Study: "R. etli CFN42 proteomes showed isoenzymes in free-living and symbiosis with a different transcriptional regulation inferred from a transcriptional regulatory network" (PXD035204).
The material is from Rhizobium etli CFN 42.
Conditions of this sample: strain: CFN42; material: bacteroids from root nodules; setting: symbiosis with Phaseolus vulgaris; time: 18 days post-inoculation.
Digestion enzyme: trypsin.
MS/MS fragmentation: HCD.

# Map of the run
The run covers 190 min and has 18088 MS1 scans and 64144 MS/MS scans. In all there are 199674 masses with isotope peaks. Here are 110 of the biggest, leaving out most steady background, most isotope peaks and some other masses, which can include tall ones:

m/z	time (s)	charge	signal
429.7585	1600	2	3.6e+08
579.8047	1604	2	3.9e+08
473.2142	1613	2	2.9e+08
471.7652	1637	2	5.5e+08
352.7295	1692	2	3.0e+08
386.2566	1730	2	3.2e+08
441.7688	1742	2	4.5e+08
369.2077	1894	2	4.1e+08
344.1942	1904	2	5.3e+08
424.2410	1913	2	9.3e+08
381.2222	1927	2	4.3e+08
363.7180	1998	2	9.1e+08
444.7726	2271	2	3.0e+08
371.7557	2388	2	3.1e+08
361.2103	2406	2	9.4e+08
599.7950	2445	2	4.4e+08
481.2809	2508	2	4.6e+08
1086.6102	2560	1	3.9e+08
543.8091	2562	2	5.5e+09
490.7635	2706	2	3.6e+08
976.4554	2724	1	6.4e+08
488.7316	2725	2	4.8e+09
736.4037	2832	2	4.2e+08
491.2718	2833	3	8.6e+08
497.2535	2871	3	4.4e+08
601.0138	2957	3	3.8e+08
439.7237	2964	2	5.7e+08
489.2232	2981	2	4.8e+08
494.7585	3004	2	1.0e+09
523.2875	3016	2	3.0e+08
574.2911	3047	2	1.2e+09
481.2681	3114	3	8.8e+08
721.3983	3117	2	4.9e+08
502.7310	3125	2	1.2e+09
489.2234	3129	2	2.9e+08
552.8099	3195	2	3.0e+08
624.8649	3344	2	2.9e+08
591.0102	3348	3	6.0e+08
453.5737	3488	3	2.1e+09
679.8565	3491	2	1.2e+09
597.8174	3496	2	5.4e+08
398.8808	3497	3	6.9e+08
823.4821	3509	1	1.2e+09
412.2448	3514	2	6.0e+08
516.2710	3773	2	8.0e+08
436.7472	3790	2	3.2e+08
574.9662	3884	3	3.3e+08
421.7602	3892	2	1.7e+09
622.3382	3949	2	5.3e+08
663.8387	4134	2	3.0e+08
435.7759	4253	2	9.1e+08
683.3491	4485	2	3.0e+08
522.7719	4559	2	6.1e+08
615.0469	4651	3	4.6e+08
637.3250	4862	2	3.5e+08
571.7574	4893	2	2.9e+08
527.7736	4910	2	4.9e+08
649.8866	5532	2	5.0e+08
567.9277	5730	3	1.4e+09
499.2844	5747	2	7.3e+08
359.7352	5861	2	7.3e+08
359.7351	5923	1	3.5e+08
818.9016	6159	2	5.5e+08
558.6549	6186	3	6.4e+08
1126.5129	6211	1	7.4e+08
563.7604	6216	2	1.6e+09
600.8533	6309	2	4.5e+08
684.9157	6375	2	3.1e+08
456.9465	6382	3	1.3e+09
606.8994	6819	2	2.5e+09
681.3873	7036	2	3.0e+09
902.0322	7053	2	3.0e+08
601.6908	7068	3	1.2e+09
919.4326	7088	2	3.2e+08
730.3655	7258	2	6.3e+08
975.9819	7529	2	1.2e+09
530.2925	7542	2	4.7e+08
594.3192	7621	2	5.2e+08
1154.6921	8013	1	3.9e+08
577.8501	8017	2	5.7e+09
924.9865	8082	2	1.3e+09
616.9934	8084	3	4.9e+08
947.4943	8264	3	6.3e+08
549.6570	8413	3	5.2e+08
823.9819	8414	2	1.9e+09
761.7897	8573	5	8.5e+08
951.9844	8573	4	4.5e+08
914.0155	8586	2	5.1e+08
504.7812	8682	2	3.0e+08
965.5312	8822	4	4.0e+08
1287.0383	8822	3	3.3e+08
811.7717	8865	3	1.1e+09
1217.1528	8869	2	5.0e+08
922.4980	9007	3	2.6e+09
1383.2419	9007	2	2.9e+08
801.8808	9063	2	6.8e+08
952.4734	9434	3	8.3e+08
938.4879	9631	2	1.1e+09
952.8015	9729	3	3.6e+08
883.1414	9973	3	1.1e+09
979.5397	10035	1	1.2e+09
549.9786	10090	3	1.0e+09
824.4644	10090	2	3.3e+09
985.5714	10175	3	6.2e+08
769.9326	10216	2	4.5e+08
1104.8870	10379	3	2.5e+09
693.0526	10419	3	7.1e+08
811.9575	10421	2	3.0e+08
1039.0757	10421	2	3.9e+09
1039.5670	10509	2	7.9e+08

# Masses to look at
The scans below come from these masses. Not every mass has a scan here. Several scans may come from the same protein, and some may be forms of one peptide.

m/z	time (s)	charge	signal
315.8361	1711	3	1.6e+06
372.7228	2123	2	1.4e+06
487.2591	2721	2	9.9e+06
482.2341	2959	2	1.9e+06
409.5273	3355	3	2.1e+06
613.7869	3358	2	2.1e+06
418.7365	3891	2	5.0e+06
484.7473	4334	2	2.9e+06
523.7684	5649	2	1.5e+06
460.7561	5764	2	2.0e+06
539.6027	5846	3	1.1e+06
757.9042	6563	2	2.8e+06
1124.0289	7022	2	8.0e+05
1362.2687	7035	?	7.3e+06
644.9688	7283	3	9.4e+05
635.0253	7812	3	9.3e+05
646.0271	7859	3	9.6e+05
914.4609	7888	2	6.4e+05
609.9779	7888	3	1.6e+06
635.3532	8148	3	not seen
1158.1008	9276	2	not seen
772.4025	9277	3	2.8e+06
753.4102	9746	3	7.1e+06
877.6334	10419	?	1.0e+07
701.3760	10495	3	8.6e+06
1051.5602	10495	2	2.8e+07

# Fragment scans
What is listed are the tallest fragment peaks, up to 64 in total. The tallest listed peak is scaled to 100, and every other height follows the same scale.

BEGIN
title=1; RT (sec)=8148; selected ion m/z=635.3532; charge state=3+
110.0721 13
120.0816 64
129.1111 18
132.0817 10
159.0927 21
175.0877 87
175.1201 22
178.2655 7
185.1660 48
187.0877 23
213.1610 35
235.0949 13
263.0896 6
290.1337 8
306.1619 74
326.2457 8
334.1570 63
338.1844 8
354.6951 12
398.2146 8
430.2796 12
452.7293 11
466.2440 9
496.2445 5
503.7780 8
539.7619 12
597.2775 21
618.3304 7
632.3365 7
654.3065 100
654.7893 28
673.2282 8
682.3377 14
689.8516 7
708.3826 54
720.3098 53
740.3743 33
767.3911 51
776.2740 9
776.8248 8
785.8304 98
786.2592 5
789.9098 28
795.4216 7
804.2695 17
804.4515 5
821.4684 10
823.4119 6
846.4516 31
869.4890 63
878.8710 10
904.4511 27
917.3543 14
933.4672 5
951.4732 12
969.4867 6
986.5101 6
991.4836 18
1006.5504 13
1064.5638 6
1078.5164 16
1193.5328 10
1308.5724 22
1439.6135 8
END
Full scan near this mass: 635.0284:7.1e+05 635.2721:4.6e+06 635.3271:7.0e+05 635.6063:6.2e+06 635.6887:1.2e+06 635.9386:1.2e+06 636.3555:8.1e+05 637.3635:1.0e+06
Ions assigned: 175.12 -> y1 +R, 430.28 -> y4 +GVV, 869.49 -> y8, 1006.55 -> y9 +H, 503.78 -> y9^2, 632.34 -> y11^2 +AW, 689.85 -> y12^2 +D, 740.37 -> y13^2 +T, 789.91 -> y14^2 +V, 846.45 -> y15^2 +I, 213.16 -> b2 +LV, 326.25 -> b3 +I, 185.17 -> a2, 110.07 -> immonium H, 159.09 -> immonium W
Best candidate: LVIVTDAWHPQVN[+0.9840]GVVR (0.85); or LVIVTDAWHPQ[+0.9840]VNGVVR (0.10)
Same sequence; the site is what is uncertain.

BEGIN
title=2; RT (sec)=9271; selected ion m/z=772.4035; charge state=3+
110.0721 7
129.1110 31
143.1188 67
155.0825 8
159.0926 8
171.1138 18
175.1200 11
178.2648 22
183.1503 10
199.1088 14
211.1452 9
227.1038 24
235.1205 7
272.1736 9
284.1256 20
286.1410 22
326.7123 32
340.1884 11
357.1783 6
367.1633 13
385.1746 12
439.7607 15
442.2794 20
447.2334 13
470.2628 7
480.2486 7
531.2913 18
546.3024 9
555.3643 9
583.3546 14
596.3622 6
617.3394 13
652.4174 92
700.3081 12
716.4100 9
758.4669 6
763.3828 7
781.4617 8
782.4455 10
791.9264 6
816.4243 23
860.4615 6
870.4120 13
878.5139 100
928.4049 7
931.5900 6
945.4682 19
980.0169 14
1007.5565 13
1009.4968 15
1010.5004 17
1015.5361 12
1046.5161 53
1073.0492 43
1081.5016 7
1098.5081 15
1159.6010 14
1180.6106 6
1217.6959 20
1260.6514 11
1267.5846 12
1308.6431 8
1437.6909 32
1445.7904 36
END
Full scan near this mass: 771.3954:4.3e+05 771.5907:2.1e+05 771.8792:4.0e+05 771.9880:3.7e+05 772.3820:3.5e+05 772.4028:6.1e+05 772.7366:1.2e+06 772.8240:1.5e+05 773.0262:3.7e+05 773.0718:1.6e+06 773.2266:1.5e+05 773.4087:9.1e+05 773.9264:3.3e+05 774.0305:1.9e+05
Ions assigned: 175.12 -> y1 +R, 272.17 -> y2 +P, 442.28 -> y4 +GL, 555.36 -> y5 +L, 652.42 -> y6 +P, 326.71 -> y6^2, 781.46 -> y7 +E, 878.51 -> y8 +P, 439.76 -> y8^2, 1007.56 -> y9 +E, 1217.70 -> y11 +PL, 1445.79 -> y13 +PM, 791.93 -> y14^2 +H, 980.02 -> y17^2 +TQF, 1015.54 -> y18^2 +A, 1073.05 -> y19^2 +D, 171.11 -> b2 +GI, 286.14 -> b3 +D, 357.18 -> b4 +A, 870.41 -> b8, 1098.51 -> b10 +PM, 1308.64 -> b12 +PL, 1437.69 -> b13 +E, 143.12 -> a2, 183.15 -> internal PL-28, 199.11 -> internal EP-28, 211.15 -> internal PL, 227.10 -> internal EP, 235.12 -> internal HP, 340.19 -> internal PLE, 110.07 -> immonium H
Best candidate: GIDATQFHPMPLEPEPLGLPR (0.99)

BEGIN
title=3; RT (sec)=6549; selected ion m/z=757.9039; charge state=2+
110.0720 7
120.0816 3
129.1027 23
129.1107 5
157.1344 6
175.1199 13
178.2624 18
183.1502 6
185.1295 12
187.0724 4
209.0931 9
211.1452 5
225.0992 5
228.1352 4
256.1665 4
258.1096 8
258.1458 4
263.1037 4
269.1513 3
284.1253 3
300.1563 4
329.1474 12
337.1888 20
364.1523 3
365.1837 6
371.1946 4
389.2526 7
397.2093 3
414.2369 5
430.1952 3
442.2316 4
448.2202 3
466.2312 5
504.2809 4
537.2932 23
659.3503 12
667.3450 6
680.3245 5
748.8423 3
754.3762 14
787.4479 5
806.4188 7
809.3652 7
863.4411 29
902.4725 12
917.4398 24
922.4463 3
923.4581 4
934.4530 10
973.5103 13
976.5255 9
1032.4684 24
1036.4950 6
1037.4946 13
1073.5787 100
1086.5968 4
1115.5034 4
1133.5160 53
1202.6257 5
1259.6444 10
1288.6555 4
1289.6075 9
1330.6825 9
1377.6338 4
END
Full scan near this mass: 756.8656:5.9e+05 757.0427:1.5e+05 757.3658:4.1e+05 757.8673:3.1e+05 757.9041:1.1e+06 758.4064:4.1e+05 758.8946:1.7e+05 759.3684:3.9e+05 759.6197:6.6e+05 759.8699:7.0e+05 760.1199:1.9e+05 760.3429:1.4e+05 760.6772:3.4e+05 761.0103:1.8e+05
Ions assigned: 175.12 -> y1 +R, 659.35 -> y6, 806.42 -> y7 +F, 863.44 -> y8 +G, 976.53 -> y9 +L, 1073.58 -> y10 +P, 537.29 -> y10^2, 1202.63 -> y11 +E, 1259.64 -> y12 +G, 1330.68 -> y13 +A, 185.13 -> b2 +IA, 256.17 -> b3 +A, 442.23 -> b5 +GE, 157.13 -> a2, 414.24 -> a5, 258.11 -> internal AGE, 284.13 -> internal GEP, 300.16 -> internal EAV, 329.15 -> internal QEA, 397.21 -> internal GEPL, 120.08 -> immonium F
Best candidate: IAAGEPLGFGQEAVR (0.99)
Further peaks fit a co-eluting peptide: FDTINLESTETSR (2+), giving 263.10 -> b2, 364.15 -> b3, 680.32 -> y6, 809.37 -> y7, 922.45 -> y8, 1036.50 -> y9

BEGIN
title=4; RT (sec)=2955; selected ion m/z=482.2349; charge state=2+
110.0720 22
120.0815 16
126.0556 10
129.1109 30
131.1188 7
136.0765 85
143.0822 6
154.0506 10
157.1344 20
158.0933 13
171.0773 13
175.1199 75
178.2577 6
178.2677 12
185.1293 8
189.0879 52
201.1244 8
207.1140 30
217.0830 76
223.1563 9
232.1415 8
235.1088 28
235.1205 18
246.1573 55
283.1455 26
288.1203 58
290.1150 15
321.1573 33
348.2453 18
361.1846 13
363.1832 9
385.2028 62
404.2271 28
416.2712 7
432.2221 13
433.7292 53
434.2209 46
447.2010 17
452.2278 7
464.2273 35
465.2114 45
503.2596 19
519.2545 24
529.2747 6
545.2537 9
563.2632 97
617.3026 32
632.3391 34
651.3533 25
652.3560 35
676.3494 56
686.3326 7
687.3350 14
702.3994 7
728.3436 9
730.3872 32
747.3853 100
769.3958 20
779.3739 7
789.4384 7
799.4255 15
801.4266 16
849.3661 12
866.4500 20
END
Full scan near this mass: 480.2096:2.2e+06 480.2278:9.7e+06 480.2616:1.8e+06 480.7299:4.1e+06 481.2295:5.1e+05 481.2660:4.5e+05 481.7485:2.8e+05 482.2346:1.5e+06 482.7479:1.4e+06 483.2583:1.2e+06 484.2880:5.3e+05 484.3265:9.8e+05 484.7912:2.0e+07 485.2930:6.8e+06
Ions assigned: 175.12 -> y1 +R, 232.14 -> y2 +G, 363.18 -> y3 +M, 434.22 -> y4 +A, 563.26 -> y5 +E, 676.35 -> y6 +I, 747.39 -> y7 +A, 217.08 -> b2 +SE, 288.12 -> b3 +A, 158.09 -> y1-17, 545.25 -> y5-18, 189.09 -> a2
Best candidate: SEAIEAMGR (0.99)

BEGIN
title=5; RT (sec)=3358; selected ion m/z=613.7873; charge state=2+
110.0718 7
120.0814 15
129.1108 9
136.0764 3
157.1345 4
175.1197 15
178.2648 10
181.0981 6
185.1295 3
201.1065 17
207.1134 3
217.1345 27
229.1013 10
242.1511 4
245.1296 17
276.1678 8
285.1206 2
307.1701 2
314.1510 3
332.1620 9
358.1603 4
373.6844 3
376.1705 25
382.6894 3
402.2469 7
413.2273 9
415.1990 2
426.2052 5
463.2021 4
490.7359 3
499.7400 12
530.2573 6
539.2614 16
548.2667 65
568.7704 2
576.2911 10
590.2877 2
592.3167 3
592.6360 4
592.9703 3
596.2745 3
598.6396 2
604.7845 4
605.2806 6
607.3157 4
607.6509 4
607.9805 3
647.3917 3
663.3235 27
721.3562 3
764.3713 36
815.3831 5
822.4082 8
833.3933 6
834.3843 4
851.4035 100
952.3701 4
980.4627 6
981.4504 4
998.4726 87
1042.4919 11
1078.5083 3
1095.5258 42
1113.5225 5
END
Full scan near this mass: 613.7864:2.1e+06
Ions assigned: 175.12 -> y1 +R, 276.17 -> y2 +T, 413.23 -> y3 +H, 576.29 -> y4 +Y, 663.32 -> y5 +S, 332.16 -> y5^2, 764.37 -> y6 +T, 382.69 -> y6^2, 851.40 -> y7 +S, 426.21 -> y7^2, 998.47 -> y8 +F, 499.74 -> y8^2, 1095.53 -> y9 +P, 548.27 -> y9^2, 229.10 -> b2 +MP, 376.17 -> b3 +F, 463.20 -> b4 +S, 373.68 -> y6-18^2, 833.39 -> y7-18, 834.38 -> y7-17, 980.46 -> y8-18, 981.45 -> y8-17, 490.74 -> y8-18^2, 1078.51 -> y9-17, 539.26 -> y9-18^2, 358.16 -> b3-18, 201.11 -> a2, 604.78 -> parent-18^2, 217.13 -> internal PF-28, 245.13 -> internal PF, 110.07 -> immonium H, 120.08 -> immonium F, 136.08 -> immonium Y
Best candidate: MPFSTSYHTR (0.99)

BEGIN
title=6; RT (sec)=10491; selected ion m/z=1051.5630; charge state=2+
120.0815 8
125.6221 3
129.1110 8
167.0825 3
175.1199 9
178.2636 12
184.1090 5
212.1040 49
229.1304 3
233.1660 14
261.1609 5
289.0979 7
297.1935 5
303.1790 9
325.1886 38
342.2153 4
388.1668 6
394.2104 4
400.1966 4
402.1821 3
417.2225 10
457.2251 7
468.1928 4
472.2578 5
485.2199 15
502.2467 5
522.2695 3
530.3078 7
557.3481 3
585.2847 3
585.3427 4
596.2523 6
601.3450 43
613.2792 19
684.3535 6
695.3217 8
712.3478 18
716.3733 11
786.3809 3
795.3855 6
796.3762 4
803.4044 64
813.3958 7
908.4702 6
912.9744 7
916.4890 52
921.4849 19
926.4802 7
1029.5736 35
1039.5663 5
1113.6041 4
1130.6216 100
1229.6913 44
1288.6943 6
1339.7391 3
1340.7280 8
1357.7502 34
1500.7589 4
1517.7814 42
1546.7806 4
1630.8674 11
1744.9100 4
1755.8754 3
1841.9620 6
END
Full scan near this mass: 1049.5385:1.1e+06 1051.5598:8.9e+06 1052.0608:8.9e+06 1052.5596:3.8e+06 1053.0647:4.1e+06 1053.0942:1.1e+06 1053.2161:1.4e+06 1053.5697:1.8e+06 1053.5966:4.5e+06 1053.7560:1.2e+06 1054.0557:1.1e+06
Ions assigned: 175.12 -> y1 +R, 303.18 -> y2 +Q, 417.22 -> y3 +N, 530.31 -> y4 +L, 601.35 -> y5 +A, 716.37 -> y6 +D, 803.40 -> y7 +S, 916.49 -> y8 +I, 1029.57 -> y9 +L, 1130.62 -> y10 +T, 1229.69 -> y11 +V, 1357.75 -> y12 +Q, 1517.78 -> y13 +C[+57.0215], 1630.87 -> y14 +L, 1744.91 -> y15 +N, 1841.96 -> y16 +P, 921.48 -> y16^2, 261.16 -> b2 +FL, 472.26 -> b4 +PN, 585.34 -> b5 +L, 400.20 -> y3-17, 786.38 -> y7-17, 1113.60 -> y10-17, 1339.74 -> y12-18, 1340.73 -> y12-17, 1500.76 -> y13-17, 912.97 -> y16-17^2, 233.17 -> a2, 557.35 -> a5, 184.11 -> internal PN-28, 212.10 -> internal PN, 289.10 -> internal C[+57.0215]Q, 325.19 -> internal LPN, 388.17 -> internal NLC[+57.0215], 402.18 -> internal LC[+57.0215]Q, 485.22 -> internal PNLC[+57.0215], 613.28 -> internal PNLC[+57.0215]Q, 712.35 -> internal PNLC[+57.0215]QV, 120.08 -> immonium F
Best candidate: FLPNLC[+57.0215]QVTLISDALNQR (0.99)

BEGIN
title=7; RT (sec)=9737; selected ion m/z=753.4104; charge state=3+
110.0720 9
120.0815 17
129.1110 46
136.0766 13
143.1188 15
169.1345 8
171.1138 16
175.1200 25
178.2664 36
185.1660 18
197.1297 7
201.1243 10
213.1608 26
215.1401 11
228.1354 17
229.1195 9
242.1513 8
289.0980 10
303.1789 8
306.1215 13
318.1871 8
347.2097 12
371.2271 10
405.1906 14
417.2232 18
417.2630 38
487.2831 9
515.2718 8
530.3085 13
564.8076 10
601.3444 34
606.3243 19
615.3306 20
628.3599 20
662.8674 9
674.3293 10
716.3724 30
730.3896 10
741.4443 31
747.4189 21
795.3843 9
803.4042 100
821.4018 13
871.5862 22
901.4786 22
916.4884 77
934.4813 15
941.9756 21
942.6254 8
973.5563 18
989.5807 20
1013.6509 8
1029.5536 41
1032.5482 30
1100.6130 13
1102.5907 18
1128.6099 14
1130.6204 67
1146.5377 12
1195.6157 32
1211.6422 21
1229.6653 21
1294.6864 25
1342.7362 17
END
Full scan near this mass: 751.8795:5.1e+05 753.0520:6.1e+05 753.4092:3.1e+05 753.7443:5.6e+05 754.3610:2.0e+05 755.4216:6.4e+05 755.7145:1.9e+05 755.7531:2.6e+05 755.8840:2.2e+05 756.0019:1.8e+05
Compared with scan 6, this peptide measures about 156.10 Da heavier. Shared peaks include scan 6's y2, y3, y4, y5, y6, y7, y8 and y10. Moved by the same mass: scan 6's b2 to 417.26 (b3 here), b4 to 628.36 (b5 here), b5 to 741.44 (b6 here).
Ions assigned: 175.12 -> y1 +R, 303.18 -> y2 +Q, 417.22 -> y3 +N, 530.31 -> y4 +L, 601.34 -> y5 +A, 716.37 -> y6 +D, 803.40 -> y7 +S, 916.49 -> y8 +I, 1130.62 -> y10 +TL, 417.26 -> b3 +RFL, 628.36 -> b5 +PN, 741.44 -> b6 +L, 371.23 -> b6^2, 901.48 -> b7 +C[+57.0215], 515.27 -> b8^2 +Q, 1128.61 -> b9 +V, 564.81 -> b9^2, 615.33 -> b10^2 +T, 1342.74 -> b11 +L, 1211.64 -> b10-18, 606.32 -> b10-18^2, 662.87 -> b11-18^2, 1100.61 -> a9, 197.13 -> internal TL-18, 201.12 -> internal VT, 215.14 -> internal TL, 228.14 -> internal NL, 289.10 -> internal C[+57.0215]Q, 120.08 -> immonium F
Best candidate: RFLPNLC[+57.0215]QVTLISDALNQR (0.99)

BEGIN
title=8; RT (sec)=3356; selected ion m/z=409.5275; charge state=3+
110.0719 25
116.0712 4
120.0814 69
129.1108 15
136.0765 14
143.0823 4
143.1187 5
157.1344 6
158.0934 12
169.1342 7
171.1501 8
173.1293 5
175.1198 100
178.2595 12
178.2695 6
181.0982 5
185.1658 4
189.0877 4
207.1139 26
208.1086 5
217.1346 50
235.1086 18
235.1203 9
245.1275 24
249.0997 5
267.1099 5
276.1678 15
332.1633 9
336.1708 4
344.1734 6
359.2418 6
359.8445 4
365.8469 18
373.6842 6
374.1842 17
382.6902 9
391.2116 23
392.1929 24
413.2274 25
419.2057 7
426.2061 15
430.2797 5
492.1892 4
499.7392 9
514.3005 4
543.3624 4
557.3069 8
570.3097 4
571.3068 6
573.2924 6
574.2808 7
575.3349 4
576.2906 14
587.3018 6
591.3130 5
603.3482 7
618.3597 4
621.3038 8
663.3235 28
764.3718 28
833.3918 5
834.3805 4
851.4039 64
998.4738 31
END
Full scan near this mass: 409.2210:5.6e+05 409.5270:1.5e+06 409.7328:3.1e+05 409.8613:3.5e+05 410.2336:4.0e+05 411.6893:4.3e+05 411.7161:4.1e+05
The same neutral mass as scan 5, at another charge and at about the same time. The peaks in common include that scan's y5, y5^2, y6, y6^2, y7, y7^2, y8 and y8^2.
Ions assigned: 175.12 -> y1 +R, 276.17 -> y2 +T, 413.23 -> y3 +H, 576.29 -> y4 +Y, 663.32 -> y5 +S, 332.16 -> y5^2, 764.37 -> y6 +T, 382.69 -> y6^2, 851.40 -> y7 +S, 426.21 -> y7^2, 998.47 -> y8 +F, 499.74 -> y8^2, 365.85 -> y9^3 +P, 158.09 -> y1-17, 373.68 -> y6-18^2, 833.39 -> y7-18, 834.38 -> y7-17, 189.09 -> internal ST, 207.11 -> internal FS-28, 217.13 -> internal PF-28, 235.11 -> internal FS, 245.13 -> internal PF, 110.07 -> immonium H, 120.08 -> immonium F, 136.08 -> immonium Y
Best candidate: MPFSTSYHTR (0.99)

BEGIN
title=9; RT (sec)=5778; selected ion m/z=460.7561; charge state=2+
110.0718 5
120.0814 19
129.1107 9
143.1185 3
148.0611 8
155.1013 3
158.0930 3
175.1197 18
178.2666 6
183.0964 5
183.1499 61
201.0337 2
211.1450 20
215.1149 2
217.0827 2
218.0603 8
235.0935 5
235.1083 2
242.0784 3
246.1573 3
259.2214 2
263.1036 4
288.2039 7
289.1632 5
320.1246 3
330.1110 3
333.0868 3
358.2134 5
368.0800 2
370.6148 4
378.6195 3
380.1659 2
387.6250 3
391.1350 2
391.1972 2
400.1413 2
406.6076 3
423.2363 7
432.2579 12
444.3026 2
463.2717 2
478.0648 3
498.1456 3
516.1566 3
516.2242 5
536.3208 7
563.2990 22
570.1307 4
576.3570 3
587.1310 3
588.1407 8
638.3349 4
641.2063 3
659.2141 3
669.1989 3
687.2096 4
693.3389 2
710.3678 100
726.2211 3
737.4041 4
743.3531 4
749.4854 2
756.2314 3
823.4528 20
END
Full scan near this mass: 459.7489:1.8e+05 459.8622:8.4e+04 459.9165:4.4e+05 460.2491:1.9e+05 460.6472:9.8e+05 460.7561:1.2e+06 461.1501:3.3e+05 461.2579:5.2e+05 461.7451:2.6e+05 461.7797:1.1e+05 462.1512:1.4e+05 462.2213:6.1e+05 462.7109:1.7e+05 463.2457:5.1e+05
Ions assigned: 175.12 -> y1 +R, 432.26 -> y4 +TVG, 563.30 -> y5 +M, 710.37 -> y6 +F, 823.45 -> y7 +I, 211.15 -> b2 +PI, 358.21 -> b3 +F, 158.09 -> y1-17, 215.11 -> y2-17, 693.34 -> y6-17, 183.15 -> a2, 380.17 -> internal FMT, 120.08 -> immonium F
Best candidate: PIFMTVGR (0.99)

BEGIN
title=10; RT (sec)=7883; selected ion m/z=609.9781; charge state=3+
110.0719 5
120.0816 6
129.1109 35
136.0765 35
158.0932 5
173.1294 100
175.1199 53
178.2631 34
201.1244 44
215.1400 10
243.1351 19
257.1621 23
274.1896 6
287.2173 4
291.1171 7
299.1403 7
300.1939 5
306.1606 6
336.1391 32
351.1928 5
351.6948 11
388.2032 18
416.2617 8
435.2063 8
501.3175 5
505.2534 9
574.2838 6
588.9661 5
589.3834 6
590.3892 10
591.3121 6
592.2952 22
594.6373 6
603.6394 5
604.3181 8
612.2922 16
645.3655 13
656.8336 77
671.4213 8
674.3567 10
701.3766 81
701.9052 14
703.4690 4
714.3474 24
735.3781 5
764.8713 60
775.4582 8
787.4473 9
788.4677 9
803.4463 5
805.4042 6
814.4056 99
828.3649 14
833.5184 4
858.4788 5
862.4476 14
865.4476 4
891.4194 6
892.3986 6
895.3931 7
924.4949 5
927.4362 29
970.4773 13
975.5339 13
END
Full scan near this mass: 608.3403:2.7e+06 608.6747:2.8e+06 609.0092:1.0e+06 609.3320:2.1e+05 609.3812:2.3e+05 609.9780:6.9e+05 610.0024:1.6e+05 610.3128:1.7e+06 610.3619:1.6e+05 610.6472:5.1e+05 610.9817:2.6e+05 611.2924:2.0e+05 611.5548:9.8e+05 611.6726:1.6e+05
Ions assigned: 175.12 -> y1 +R, 505.25 -> y4 +WSG, 604.32 -> y5 +V, 701.38 -> y6 +P, 351.19 -> y6^2, 970.48 -> y9 +PGD, 656.83 -> y11^2 +WR, 714.35 -> y12^2 +D, 764.87 -> y13^2 +T, 814.41 -> y14^2 +V, 201.12 -> b2 +SI, 300.19 -> b3 +V, 158.09 -> y1-17, 805.40 -> y14-18^2, 173.13 -> a2
Best candidate: SIVTDWRPGDPVWSGR (0.99)

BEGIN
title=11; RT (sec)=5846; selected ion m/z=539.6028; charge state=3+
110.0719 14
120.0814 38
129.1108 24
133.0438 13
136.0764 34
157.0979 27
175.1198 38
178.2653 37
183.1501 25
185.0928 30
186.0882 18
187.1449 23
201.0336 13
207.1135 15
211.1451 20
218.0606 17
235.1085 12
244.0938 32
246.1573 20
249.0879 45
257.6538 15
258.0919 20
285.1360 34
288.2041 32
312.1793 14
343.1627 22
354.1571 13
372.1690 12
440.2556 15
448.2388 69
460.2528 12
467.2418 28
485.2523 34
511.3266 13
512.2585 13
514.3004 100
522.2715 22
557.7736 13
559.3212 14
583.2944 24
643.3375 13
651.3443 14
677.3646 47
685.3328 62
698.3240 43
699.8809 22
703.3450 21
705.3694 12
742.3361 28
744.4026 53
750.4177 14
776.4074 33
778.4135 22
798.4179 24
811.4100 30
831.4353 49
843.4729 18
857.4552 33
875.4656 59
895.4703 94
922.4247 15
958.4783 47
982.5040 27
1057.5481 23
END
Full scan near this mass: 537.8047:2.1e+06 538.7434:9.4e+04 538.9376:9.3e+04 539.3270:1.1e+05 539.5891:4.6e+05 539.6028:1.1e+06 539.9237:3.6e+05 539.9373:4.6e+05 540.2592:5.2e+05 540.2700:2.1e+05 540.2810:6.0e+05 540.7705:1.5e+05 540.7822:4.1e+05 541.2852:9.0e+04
Ions assigned: 175.12 -> y1 +R, 288.20 -> y2 +I, 514.30 -> y4 +PE, 257.65 -> y4^2, 677.36 -> y5 +Y, 778.41 -> y6 +T, 875.47 -> y7 +P, 285.14 -> b2 +FH, 372.17 -> b3 +S, 485.25 -> b4 +I, 742.34 -> b6 +PC[+57.0215], 857.46 -> y7-18, 557.77 -> y9-18^2, 354.16 -> b3-18, 467.24 -> b4-18, 922.42 -> b8-18, 110.07 -> immonium H, 120.08 -> immonium F, 133.04 -> immonium C(cam), 136.08 -> immonium Y
Best candidate: FHSIPC[+57.0215]PTYPEIR (0.99)
Further peaks fit a co-eluting peptide: GC[+57.0215]DQVVFLDAAEHR (3+), giving 218.06 -> b2, 312.18 -> y2, 512.26 -> y4, 583.29 -> y5, 698.32 -> y6, 811.41 -> y7, 958.48 -> y8, 1057.55 -> y9

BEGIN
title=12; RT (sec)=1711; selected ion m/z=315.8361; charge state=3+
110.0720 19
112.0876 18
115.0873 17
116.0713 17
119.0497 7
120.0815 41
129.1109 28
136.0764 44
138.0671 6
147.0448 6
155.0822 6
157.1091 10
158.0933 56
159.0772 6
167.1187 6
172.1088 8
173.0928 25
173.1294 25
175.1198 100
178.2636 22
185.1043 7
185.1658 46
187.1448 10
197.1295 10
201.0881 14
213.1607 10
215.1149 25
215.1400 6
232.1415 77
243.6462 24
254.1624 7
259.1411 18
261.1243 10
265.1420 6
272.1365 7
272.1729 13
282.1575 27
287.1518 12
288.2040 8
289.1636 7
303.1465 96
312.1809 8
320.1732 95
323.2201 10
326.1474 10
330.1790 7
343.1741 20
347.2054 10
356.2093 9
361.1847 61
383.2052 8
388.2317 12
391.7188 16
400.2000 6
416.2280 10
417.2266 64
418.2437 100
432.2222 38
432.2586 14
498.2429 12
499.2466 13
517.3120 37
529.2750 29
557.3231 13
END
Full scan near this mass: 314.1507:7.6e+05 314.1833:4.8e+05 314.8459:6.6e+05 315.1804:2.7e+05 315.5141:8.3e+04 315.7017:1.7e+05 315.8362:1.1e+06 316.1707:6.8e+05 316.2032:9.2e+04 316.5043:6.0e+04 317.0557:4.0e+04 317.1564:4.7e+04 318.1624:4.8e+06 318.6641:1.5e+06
Ions assigned: 175.12 -> y1 +R, 232.14 -> y2 +G, 361.18 -> y3 +E, 432.22 -> y4 +A, 529.28 -> y5 +P, 265.14 -> y5^2, 391.72 -> y7^2 +RP, 320.17 -> b2 +YR, 417.23 -> b3 +P, 157.11 -> y1-18, 158.09 -> y1-17, 215.11 -> y2-17, 343.17 -> y3-18, 383.21 -> y7-17^2, 303.15 -> b2-17, 400.20 -> b3-17, 173.09 -> internal AE-28, 201.09 -> internal AE, 254.16 -> internal RP, 112.09 -> immonium R-17, 136.08 -> immonium Y
Best candidate: YRPPAEGR (0.99)

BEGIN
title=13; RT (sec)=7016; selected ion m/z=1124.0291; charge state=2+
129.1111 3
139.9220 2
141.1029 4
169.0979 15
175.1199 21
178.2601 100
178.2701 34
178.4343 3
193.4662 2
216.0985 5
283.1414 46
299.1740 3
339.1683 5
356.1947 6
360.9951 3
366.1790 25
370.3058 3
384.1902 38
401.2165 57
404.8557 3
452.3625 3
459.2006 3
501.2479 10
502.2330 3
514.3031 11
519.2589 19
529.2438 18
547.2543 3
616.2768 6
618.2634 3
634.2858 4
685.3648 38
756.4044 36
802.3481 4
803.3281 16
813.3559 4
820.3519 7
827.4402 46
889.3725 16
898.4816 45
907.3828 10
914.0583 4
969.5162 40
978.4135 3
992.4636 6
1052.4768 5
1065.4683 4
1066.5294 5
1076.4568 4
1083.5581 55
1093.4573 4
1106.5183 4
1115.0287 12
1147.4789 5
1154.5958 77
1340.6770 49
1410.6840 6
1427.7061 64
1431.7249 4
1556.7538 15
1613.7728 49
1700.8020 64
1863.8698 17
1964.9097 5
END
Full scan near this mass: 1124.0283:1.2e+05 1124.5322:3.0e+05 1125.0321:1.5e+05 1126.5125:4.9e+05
Ions assigned: 175.12 -> y1 +R, 401.22 -> y3 +PE, 514.30 -> y4 +L, 685.36 -> y6 +GN, 756.40 -> y7 +A, 827.44 -> y8 +A, 898.48 -> y9 +A, 969.52 -> y10 +A, 1083.56 -> y11 +N, 1154.60 -> y12 +A, 1340.68 -> y13 +W, 1427.71 -> y14 +S, 1556.75 -> y15 +E, 1613.77 -> y16 +G, 1700.80 -> y17 +S, 1863.87 -> y18 +Y, 1964.91 -> y19 +T, 169.10 -> b2 +PA, 283.14 -> b3 +N, 384.19 -> b4 +T, 547.25 -> b5 +Y, 634.29 -> b6 +S, 820.35 -> b8 +GE, 907.38 -> b9 +S, 1093.46 -> b10 +W, 1066.53 -> y11-17, 1410.68 -> y14-17, 366.18 -> b4-18, 529.24 -> b5-18, 616.28 -> b6-18, 803.33 -> b8-17, 889.37 -> b9-18, 1147.48 -> b11-17, 141.10 -> a2, 356.19 -> a4, 519.26 -> a5, 1065.47 -> a10, 1115.03 -> parent-18^2, 216.10 -> internal NT, 459.20 -> internal SWAN
Best candidate: PANTYSGESWANAAAAGNLPER (0.99)

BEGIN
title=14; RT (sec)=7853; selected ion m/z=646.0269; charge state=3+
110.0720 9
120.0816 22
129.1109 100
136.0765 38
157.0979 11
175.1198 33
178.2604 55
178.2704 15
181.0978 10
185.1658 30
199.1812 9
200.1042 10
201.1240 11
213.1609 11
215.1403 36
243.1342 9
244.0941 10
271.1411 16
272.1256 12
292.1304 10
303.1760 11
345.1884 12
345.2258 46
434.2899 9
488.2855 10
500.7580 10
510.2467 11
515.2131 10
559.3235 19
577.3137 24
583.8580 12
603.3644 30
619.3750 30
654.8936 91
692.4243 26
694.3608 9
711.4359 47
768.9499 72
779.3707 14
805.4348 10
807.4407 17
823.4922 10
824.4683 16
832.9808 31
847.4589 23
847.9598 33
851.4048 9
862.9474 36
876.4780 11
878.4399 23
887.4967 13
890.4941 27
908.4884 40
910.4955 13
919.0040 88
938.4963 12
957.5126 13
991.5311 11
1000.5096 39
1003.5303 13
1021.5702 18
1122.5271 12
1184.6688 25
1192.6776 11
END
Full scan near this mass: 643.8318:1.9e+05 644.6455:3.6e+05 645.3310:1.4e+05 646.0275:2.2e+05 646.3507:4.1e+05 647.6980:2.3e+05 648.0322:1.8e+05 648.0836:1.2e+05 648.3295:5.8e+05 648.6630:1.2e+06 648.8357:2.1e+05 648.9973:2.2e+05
Ions assigned: 175.12 -> y1 +R, 345.23 -> y3 +GL, 583.86 -> y10^2, 619.38 -> y11^2 +A, 654.89 -> y12^2 +A, 711.44 -> y13^2 +I, 768.95 -> y14^2 +D, 832.98 -> y15^2 +Q, 890.49 -> y16^2 +D, 919.00 -> y17^2 +G, 157.10 -> b2 +VG, 272.13 -> b3 +D, 515.21 -> b5 +QD, 824.47 -> y15-17^2, 910.50 -> y17-17^2, 271.14 -> internal AAQ
Best candidate: VGDQDIAAQIRPVLN[+0.9840]GLR (0.95)

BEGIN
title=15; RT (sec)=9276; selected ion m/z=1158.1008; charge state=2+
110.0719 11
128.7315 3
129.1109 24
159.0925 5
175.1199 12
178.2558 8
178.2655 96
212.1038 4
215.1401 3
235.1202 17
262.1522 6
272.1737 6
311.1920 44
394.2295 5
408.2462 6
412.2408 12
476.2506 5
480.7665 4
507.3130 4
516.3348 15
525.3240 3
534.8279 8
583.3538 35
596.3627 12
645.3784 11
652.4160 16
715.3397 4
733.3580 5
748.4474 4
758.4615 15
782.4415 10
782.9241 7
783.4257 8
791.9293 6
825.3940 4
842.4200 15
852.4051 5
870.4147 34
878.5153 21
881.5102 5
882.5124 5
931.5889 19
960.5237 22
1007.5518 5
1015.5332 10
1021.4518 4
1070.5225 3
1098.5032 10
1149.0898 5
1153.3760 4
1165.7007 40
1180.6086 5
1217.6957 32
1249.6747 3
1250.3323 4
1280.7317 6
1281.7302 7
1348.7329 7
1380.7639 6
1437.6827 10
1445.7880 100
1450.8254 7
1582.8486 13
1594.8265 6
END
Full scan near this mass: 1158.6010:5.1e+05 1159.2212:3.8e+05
Same neutral mass as scan 2, at another charge and at about the same time. The peaks in common include that scan's y2, y6, y8, y9, y11, y13, y14^2 and y18^2.
Ions assigned: 175.12 -> y1 +R, 272.17 -> y2 +P, 652.42 -> y6, 878.52 -> y8 +PE, 1007.55 -> y9 +E, 1217.70 -> y11 +PL, 1348.73 -> y12 +M, 1445.79 -> y13 +P, 1582.85 -> y14 +H, 791.93 -> y14^2, 1015.53 -> y18^2, 733.36 -> b7, 870.41 -> b8 +H, 1098.50 -> b10 +PM, 1437.68 -> b13 +PLE, 782.92 -> y14-18^2, 715.34 -> b7-18, 852.41 -> b8-18, 842.42 -> a8, 1149.09 -> parent-18^2, 110.07 -> immonium H, 783.43 -> y14-18^2 13C
Best candidate: GIDATQFHPMPLEPEPLGLPR (0.99)

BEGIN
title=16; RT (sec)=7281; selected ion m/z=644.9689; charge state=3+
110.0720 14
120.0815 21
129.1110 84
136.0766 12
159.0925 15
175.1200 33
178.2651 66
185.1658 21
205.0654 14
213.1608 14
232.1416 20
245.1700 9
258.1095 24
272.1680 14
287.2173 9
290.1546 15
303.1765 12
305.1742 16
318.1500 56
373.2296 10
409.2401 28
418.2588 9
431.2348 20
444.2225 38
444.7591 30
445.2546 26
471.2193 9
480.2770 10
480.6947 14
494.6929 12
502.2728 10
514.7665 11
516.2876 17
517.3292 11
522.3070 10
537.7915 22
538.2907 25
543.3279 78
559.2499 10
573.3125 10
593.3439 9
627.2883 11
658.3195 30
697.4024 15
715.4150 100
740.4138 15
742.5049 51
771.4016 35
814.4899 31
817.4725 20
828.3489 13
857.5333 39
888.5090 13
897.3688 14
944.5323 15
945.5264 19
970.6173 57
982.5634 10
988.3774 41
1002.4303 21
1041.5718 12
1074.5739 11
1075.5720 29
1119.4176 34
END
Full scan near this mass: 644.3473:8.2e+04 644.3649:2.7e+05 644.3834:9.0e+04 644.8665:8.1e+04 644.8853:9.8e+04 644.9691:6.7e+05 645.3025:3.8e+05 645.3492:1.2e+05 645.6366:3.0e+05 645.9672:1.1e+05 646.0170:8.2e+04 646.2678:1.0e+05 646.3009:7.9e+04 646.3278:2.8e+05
Ions assigned: 175.12 -> y1 +R, 543.33 -> y5, 272.17 -> y5^2, 715.42 -> y7 +AT, 814.49 -> y8 +V, 945.53 -> y9 +M, 471.22 -> b3 +WFH, 828.35 -> b8, 988.38 -> b9 +C[+57.0215], 494.69 -> b9^2, 1119.42 -> b10 +M, 697.40 -> y7-18, 110.07 -> immonium H, 120.08 -> immonium F, 159.09 -> immonium W
Best candidate: WFHN[+0.9840]GGAGC[+57.0215]MVATPSLAR (0.80); or another sequence or form (0.20)

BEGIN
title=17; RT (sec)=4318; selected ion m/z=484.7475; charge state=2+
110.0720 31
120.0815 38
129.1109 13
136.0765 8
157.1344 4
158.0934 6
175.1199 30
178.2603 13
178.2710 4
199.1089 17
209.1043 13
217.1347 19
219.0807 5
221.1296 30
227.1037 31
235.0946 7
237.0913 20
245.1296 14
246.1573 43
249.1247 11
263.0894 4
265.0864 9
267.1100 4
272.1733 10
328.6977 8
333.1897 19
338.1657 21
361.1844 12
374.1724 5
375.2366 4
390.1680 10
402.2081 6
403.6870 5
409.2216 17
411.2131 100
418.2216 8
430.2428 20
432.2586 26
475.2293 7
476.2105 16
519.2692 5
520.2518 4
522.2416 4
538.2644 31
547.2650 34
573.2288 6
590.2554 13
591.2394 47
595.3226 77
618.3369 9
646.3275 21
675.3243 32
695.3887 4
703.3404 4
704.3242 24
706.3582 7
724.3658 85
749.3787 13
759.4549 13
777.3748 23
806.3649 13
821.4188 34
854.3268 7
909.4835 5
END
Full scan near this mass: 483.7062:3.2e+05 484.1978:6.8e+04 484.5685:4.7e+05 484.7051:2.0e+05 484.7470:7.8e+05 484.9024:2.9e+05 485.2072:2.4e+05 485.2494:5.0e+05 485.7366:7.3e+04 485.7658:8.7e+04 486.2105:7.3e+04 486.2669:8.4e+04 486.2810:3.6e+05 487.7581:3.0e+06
Ions assigned: 175.12 -> y1 +R, 246.16 -> y2 +A, 333.19 -> y3 +S, 432.26 -> y4 +V, 595.32 -> y5 +Y, 724.37 -> y6 +E, 821.42 -> y7 +P, 411.21 -> y7^2, 245.13 -> b2 +FP, 374.17 -> b3 +E, 158.09 -> y1-17, 706.36 -> y6-18, 402.21 -> y7-18^2, 217.13 -> a2, 199.11 -> internal PE-28, 227.10 -> internal PE, 390.17 -> internal PEY, 120.08 -> immonium F, 136.08 -> immonium Y
Best candidate: FPEYVSAR (0.99)
Further peaks fit a co-eluting peptide: RGGFEVMHEFSR (3+), giving 409.22 -> y3, 418.22 -> b4, 538.26 -> y4, 547.27 -> b5, 675.32 -> y5, 777.37 -> b7, 806.36 -> y6

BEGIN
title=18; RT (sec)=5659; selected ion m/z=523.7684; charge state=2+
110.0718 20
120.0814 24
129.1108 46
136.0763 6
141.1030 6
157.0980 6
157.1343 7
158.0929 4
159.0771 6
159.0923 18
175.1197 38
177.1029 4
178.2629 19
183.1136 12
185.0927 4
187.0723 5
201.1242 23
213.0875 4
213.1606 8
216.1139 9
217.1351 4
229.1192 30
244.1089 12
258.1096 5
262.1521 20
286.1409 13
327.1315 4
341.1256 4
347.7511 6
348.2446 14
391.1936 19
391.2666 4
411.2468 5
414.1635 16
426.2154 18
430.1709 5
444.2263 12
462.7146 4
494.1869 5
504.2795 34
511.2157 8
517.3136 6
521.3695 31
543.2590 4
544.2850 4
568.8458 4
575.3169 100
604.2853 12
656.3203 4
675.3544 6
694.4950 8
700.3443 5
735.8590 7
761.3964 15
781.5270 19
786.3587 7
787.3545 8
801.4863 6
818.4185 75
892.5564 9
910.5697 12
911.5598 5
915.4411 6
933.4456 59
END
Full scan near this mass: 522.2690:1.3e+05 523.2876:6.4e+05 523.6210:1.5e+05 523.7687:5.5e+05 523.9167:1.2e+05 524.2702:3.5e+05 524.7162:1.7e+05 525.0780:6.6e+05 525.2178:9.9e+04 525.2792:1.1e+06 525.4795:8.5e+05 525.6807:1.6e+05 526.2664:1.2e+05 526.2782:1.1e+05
Ions assigned: 175.12 -> y1 +R, 262.15 -> y2 +S, 391.19 -> y3 +E, 504.28 -> y4 +I, 575.32 -> y5 +A, 761.40 -> y6 +W, 818.42 -> y7 +G, 933.45 -> y8 +D, 229.12 -> b2 +LD, 286.14 -> b3 +G, 543.26 -> b5 +WA, 158.09 -> y1-17, 915.44 -> y8-18, 201.12 -> a2, 216.11 -> internal GW-28, 244.11 -> internal GW, 430.17 -> internal DGWA, 159.09 -> immonium W
Best candidate: LDGWAIESR (0.99)

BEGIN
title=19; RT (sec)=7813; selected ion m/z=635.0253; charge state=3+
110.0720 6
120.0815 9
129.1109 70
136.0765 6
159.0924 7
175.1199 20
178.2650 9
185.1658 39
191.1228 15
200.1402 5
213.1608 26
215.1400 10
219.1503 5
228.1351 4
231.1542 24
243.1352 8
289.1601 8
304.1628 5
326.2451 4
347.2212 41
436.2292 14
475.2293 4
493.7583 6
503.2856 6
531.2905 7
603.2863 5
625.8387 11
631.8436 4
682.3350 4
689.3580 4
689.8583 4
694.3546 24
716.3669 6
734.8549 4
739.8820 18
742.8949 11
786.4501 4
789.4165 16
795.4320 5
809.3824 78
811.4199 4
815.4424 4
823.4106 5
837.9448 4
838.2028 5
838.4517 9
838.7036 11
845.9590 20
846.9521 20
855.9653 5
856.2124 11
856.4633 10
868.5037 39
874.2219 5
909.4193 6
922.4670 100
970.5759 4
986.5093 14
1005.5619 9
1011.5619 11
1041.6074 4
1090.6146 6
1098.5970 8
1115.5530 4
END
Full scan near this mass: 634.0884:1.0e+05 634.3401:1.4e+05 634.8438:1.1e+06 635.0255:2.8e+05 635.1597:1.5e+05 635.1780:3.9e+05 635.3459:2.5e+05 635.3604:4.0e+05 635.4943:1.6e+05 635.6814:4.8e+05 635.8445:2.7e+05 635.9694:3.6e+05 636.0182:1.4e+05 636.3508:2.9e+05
Against scan 1, this peptide measures about 0.98 Da lighter. Shared peaks include scan 1's b2, b3 and y1. Shifted by that mass, divided by the ion's charge: scan 1's y8 to 868.50, y9 to 1005.56, y9^2 to 503.29, y11^2 to 631.84, y12^2 to 689.36.
Ions assigned: 175.12 -> y1 +R, 868.50 -> y8, 1005.56 -> y9 +H, 503.29 -> y9^2, 631.84 -> y11^2 +AW, 689.36 -> y12^2 +D, 739.88 -> y13^2 +T, 789.42 -> y14^2 +V, 845.96 -> y15^2 +I, 213.16 -> b2 +LV, 326.25 -> b3 +I, 815.44 -> b15^2, 856.46 -> b16-17^2, 185.17 -> a2, 110.07 -> immonium H, 159.09 -> immonium W, 689.86 -> y12^2 13C
Best candidate: LVIVTDAWHPQVNGVVR (0.99)
Further peaks fit a co-eluting peptide: VIAWLSHSPVVLQNADR (3+), giving 475.23 -> y4, 603.29 -> y5, 716.37 -> y6, 1011.56 -> y9, 1090.61 -> b10, 1098.60 -> y10

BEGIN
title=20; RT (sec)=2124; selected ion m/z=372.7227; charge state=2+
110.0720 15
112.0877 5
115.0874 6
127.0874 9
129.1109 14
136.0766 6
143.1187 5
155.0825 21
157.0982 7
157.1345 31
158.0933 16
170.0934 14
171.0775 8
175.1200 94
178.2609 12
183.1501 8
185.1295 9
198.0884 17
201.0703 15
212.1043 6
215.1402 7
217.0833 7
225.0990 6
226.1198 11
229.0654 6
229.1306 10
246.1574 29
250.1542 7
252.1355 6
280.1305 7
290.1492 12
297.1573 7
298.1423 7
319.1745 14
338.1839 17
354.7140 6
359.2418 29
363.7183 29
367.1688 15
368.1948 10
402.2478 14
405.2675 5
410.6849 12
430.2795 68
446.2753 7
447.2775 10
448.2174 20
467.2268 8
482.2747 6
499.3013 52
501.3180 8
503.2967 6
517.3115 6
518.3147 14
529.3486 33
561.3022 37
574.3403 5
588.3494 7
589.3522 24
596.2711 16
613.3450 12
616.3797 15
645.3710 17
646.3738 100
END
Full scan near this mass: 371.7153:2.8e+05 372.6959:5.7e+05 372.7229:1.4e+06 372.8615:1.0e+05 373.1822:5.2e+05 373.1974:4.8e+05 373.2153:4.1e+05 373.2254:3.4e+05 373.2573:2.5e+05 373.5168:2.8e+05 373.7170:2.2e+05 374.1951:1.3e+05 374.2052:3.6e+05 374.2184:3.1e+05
Ions assigned: 175.12 -> y1 +R, 246.16 -> y2 +A, 359.24 -> y3 +L, 430.28 -> y4 +A, 529.35 -> y5 +V, 616.38 -> y6 +S, 158.09 -> y1-17, 229.13 -> y2-17, 198.09 -> b2-18, 297.16 -> b3-18, 298.14 -> b3-17, 368.19 -> b4-18, 363.72 -> parent-18^2, 112.09 -> immonium R-17
Best candidate: QSVALAR (0.90); or QSVAIAR (0.10)
The I/L forms fit the peaks equally well.

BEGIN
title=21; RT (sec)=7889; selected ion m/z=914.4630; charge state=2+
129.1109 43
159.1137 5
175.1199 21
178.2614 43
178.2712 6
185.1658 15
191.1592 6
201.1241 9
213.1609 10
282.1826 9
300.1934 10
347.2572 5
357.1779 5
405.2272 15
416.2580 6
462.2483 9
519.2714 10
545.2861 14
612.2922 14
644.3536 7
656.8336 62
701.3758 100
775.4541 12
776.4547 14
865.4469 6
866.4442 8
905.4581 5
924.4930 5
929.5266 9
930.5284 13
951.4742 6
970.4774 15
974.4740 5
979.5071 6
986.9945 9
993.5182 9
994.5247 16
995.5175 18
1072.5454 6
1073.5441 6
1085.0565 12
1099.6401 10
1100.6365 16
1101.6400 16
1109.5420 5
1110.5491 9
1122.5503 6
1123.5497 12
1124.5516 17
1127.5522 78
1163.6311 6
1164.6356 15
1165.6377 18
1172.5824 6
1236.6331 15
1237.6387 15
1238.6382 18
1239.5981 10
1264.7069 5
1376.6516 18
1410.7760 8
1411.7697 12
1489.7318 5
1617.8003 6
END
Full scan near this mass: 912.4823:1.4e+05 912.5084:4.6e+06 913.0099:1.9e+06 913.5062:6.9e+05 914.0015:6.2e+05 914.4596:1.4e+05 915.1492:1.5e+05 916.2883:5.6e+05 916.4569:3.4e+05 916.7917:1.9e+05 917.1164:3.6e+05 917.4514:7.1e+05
The same neutral mass as scan 10, in a different charge state and at about the same time. Shared peaks include that scan's b2, b3, y1, y6, y9 and y11^2.
Ions assigned: 175.12 -> y1 +R, 701.38 -> y6, 970.48 -> y9 +PGD, 656.83 -> y11^2 +WR, 201.12 -> b2 +SI, 300.19 -> b3 +V, 1127.55 -> b10, 282.18 -> b3-18, 1109.54 -> b10-18, 905.46 -> parent-18^2
Best candidate: SIVTDWRPGDPVWSGR (0.90)

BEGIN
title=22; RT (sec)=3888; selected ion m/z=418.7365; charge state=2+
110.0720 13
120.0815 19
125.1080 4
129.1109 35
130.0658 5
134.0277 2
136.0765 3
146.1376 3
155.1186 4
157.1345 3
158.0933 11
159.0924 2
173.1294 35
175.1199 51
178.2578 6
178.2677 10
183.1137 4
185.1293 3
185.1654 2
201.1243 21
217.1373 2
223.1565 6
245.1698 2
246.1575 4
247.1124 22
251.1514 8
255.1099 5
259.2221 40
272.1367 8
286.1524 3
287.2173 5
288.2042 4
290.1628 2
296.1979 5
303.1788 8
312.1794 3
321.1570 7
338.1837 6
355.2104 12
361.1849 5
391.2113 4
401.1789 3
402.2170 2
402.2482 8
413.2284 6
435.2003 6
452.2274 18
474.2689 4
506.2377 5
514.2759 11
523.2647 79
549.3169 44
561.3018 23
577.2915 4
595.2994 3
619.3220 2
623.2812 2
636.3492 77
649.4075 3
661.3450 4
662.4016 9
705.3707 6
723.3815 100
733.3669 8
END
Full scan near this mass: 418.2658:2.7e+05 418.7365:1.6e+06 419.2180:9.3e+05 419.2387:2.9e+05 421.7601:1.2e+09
Ions assigned: 175.12 -> y1 +R, 338.18 -> y2 +Y, 452.23 -> y3 +N, 523.26 -> y4 +A, 636.35 -> y5 +I, 723.38 -> y6 +S, 201.12 -> b2 +LS, 158.09 -> y1-17, 321.16 -> y2-17, 435.20 -> y3-17, 506.24 -> y4-17, 619.32 -> y5-17, 705.37 -> y6-18, 183.11 -> b2-18, 296.20 -> b3-18, 173.13 -> a2, 157.13 -> internal IA-28, 185.13 -> internal IA, 136.08 -> immonium Y
Best candidate: LSIANYR (0.99)
Further peaks fit a co-eluting peptide: HLGWTFTTHR (3+), giving 251.15 -> b2, 312.18 -> y2, 413.23 -> y3, 514.28 -> y4, 595.30 -> b5, 661.35 -> y5

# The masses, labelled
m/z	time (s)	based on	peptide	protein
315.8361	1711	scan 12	YRPPAEGR	pccA
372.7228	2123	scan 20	QSVALAR	a variant or close relative of pccA
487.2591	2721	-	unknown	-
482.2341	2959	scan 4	SEAIEAMGR	pccA
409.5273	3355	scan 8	MPFSTSYHTR	Probable glycosyltransferase protein (Q2K5L5)
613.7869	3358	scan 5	MPFSTSYHTR	Probable glycosyltransferase protein (Q2K5L5)
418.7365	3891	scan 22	LSIANYR	Probable glycosyltransferase protein (Q2K5L5)
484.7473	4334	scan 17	FPEYVSAR	Probable glycosyltransferase protein (Q2K5L5)
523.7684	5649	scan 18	LDGWAIESR	pccA
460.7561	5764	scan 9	PIFMTVGR	Probable glycosyltransferase protein (Q2K5L5)
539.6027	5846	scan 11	FHSIPC[+57.0215]PTYPEIR	Probable glycosyltransferase protein (Q2K5L5)
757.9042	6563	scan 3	IAAGEPLGFGQEAVR	pccA
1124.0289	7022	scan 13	PANTYSGESWANAAAAGNLPER	Probable glycosyltransferase protein (Q2K5L5)
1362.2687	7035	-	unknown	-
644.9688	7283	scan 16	WFHN[+0.9840]GGAGC[+57.0215]MVATPSLAR (uncertain)	Probable glycosyltransferase protein (Q2K5L5), if the peptide is right
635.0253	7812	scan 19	LVIVTDAWHPQVNGVVR	Probable glycosyltransferase protein (Q2K5L5)
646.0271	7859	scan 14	VGDQDIAAQIRPVLN[+0.9840]GLR	pccA
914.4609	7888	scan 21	SIVTDWRPGDPVWSGR	pccA
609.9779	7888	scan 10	SIVTDWRPGDPVWSGR	pccA
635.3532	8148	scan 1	LVIVTDAWHPQVN[+0.9840]GVVR (site uncertain)	Probable glycosyltransferase protein (Q2K5L5)
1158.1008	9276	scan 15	GIDATQFHPMPLEPEPLGLPR	Probable glycosyltransferase protein (Q2K5L5)
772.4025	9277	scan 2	GIDATQFHPMPLEPEPLGLPR	Probable glycosyltransferase protein (Q2K5L5)
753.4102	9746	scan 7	RFLPNLC[+57.0215]QVTLISDALNQR	rpmB
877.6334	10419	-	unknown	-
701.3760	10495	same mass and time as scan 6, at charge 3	FLPNLC[+57.0215]QVTLISDALNQR	rpmB
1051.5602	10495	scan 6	FLPNLC[+57.0215]QVTLISDALNQR	rpmB

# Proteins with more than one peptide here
- Scans 1, 2, 5, 8, 9, 11, 13, 15, 17, 19 and 22: 8 peptides of Probable glycosyltransferase protein (RHE_CH03105, Q2K5L5). These scans cover residues 5-43, 67-86, 121-138 and 185-213 of its 393 residues. Scan 16 may belong here too.
- Scans 3, 4, 10, 12, 14, 18, 20 and 21: 7 peptides of propionyl-CoA carboxylase (pccA, Q2K830) or of its close relatives.
- Scans 6 and 7: 2 peptides of Large ribosomal subunit protein bL28 (rpmB, Q2K3M2). These scans cover residues 28-46 of its 98 residues.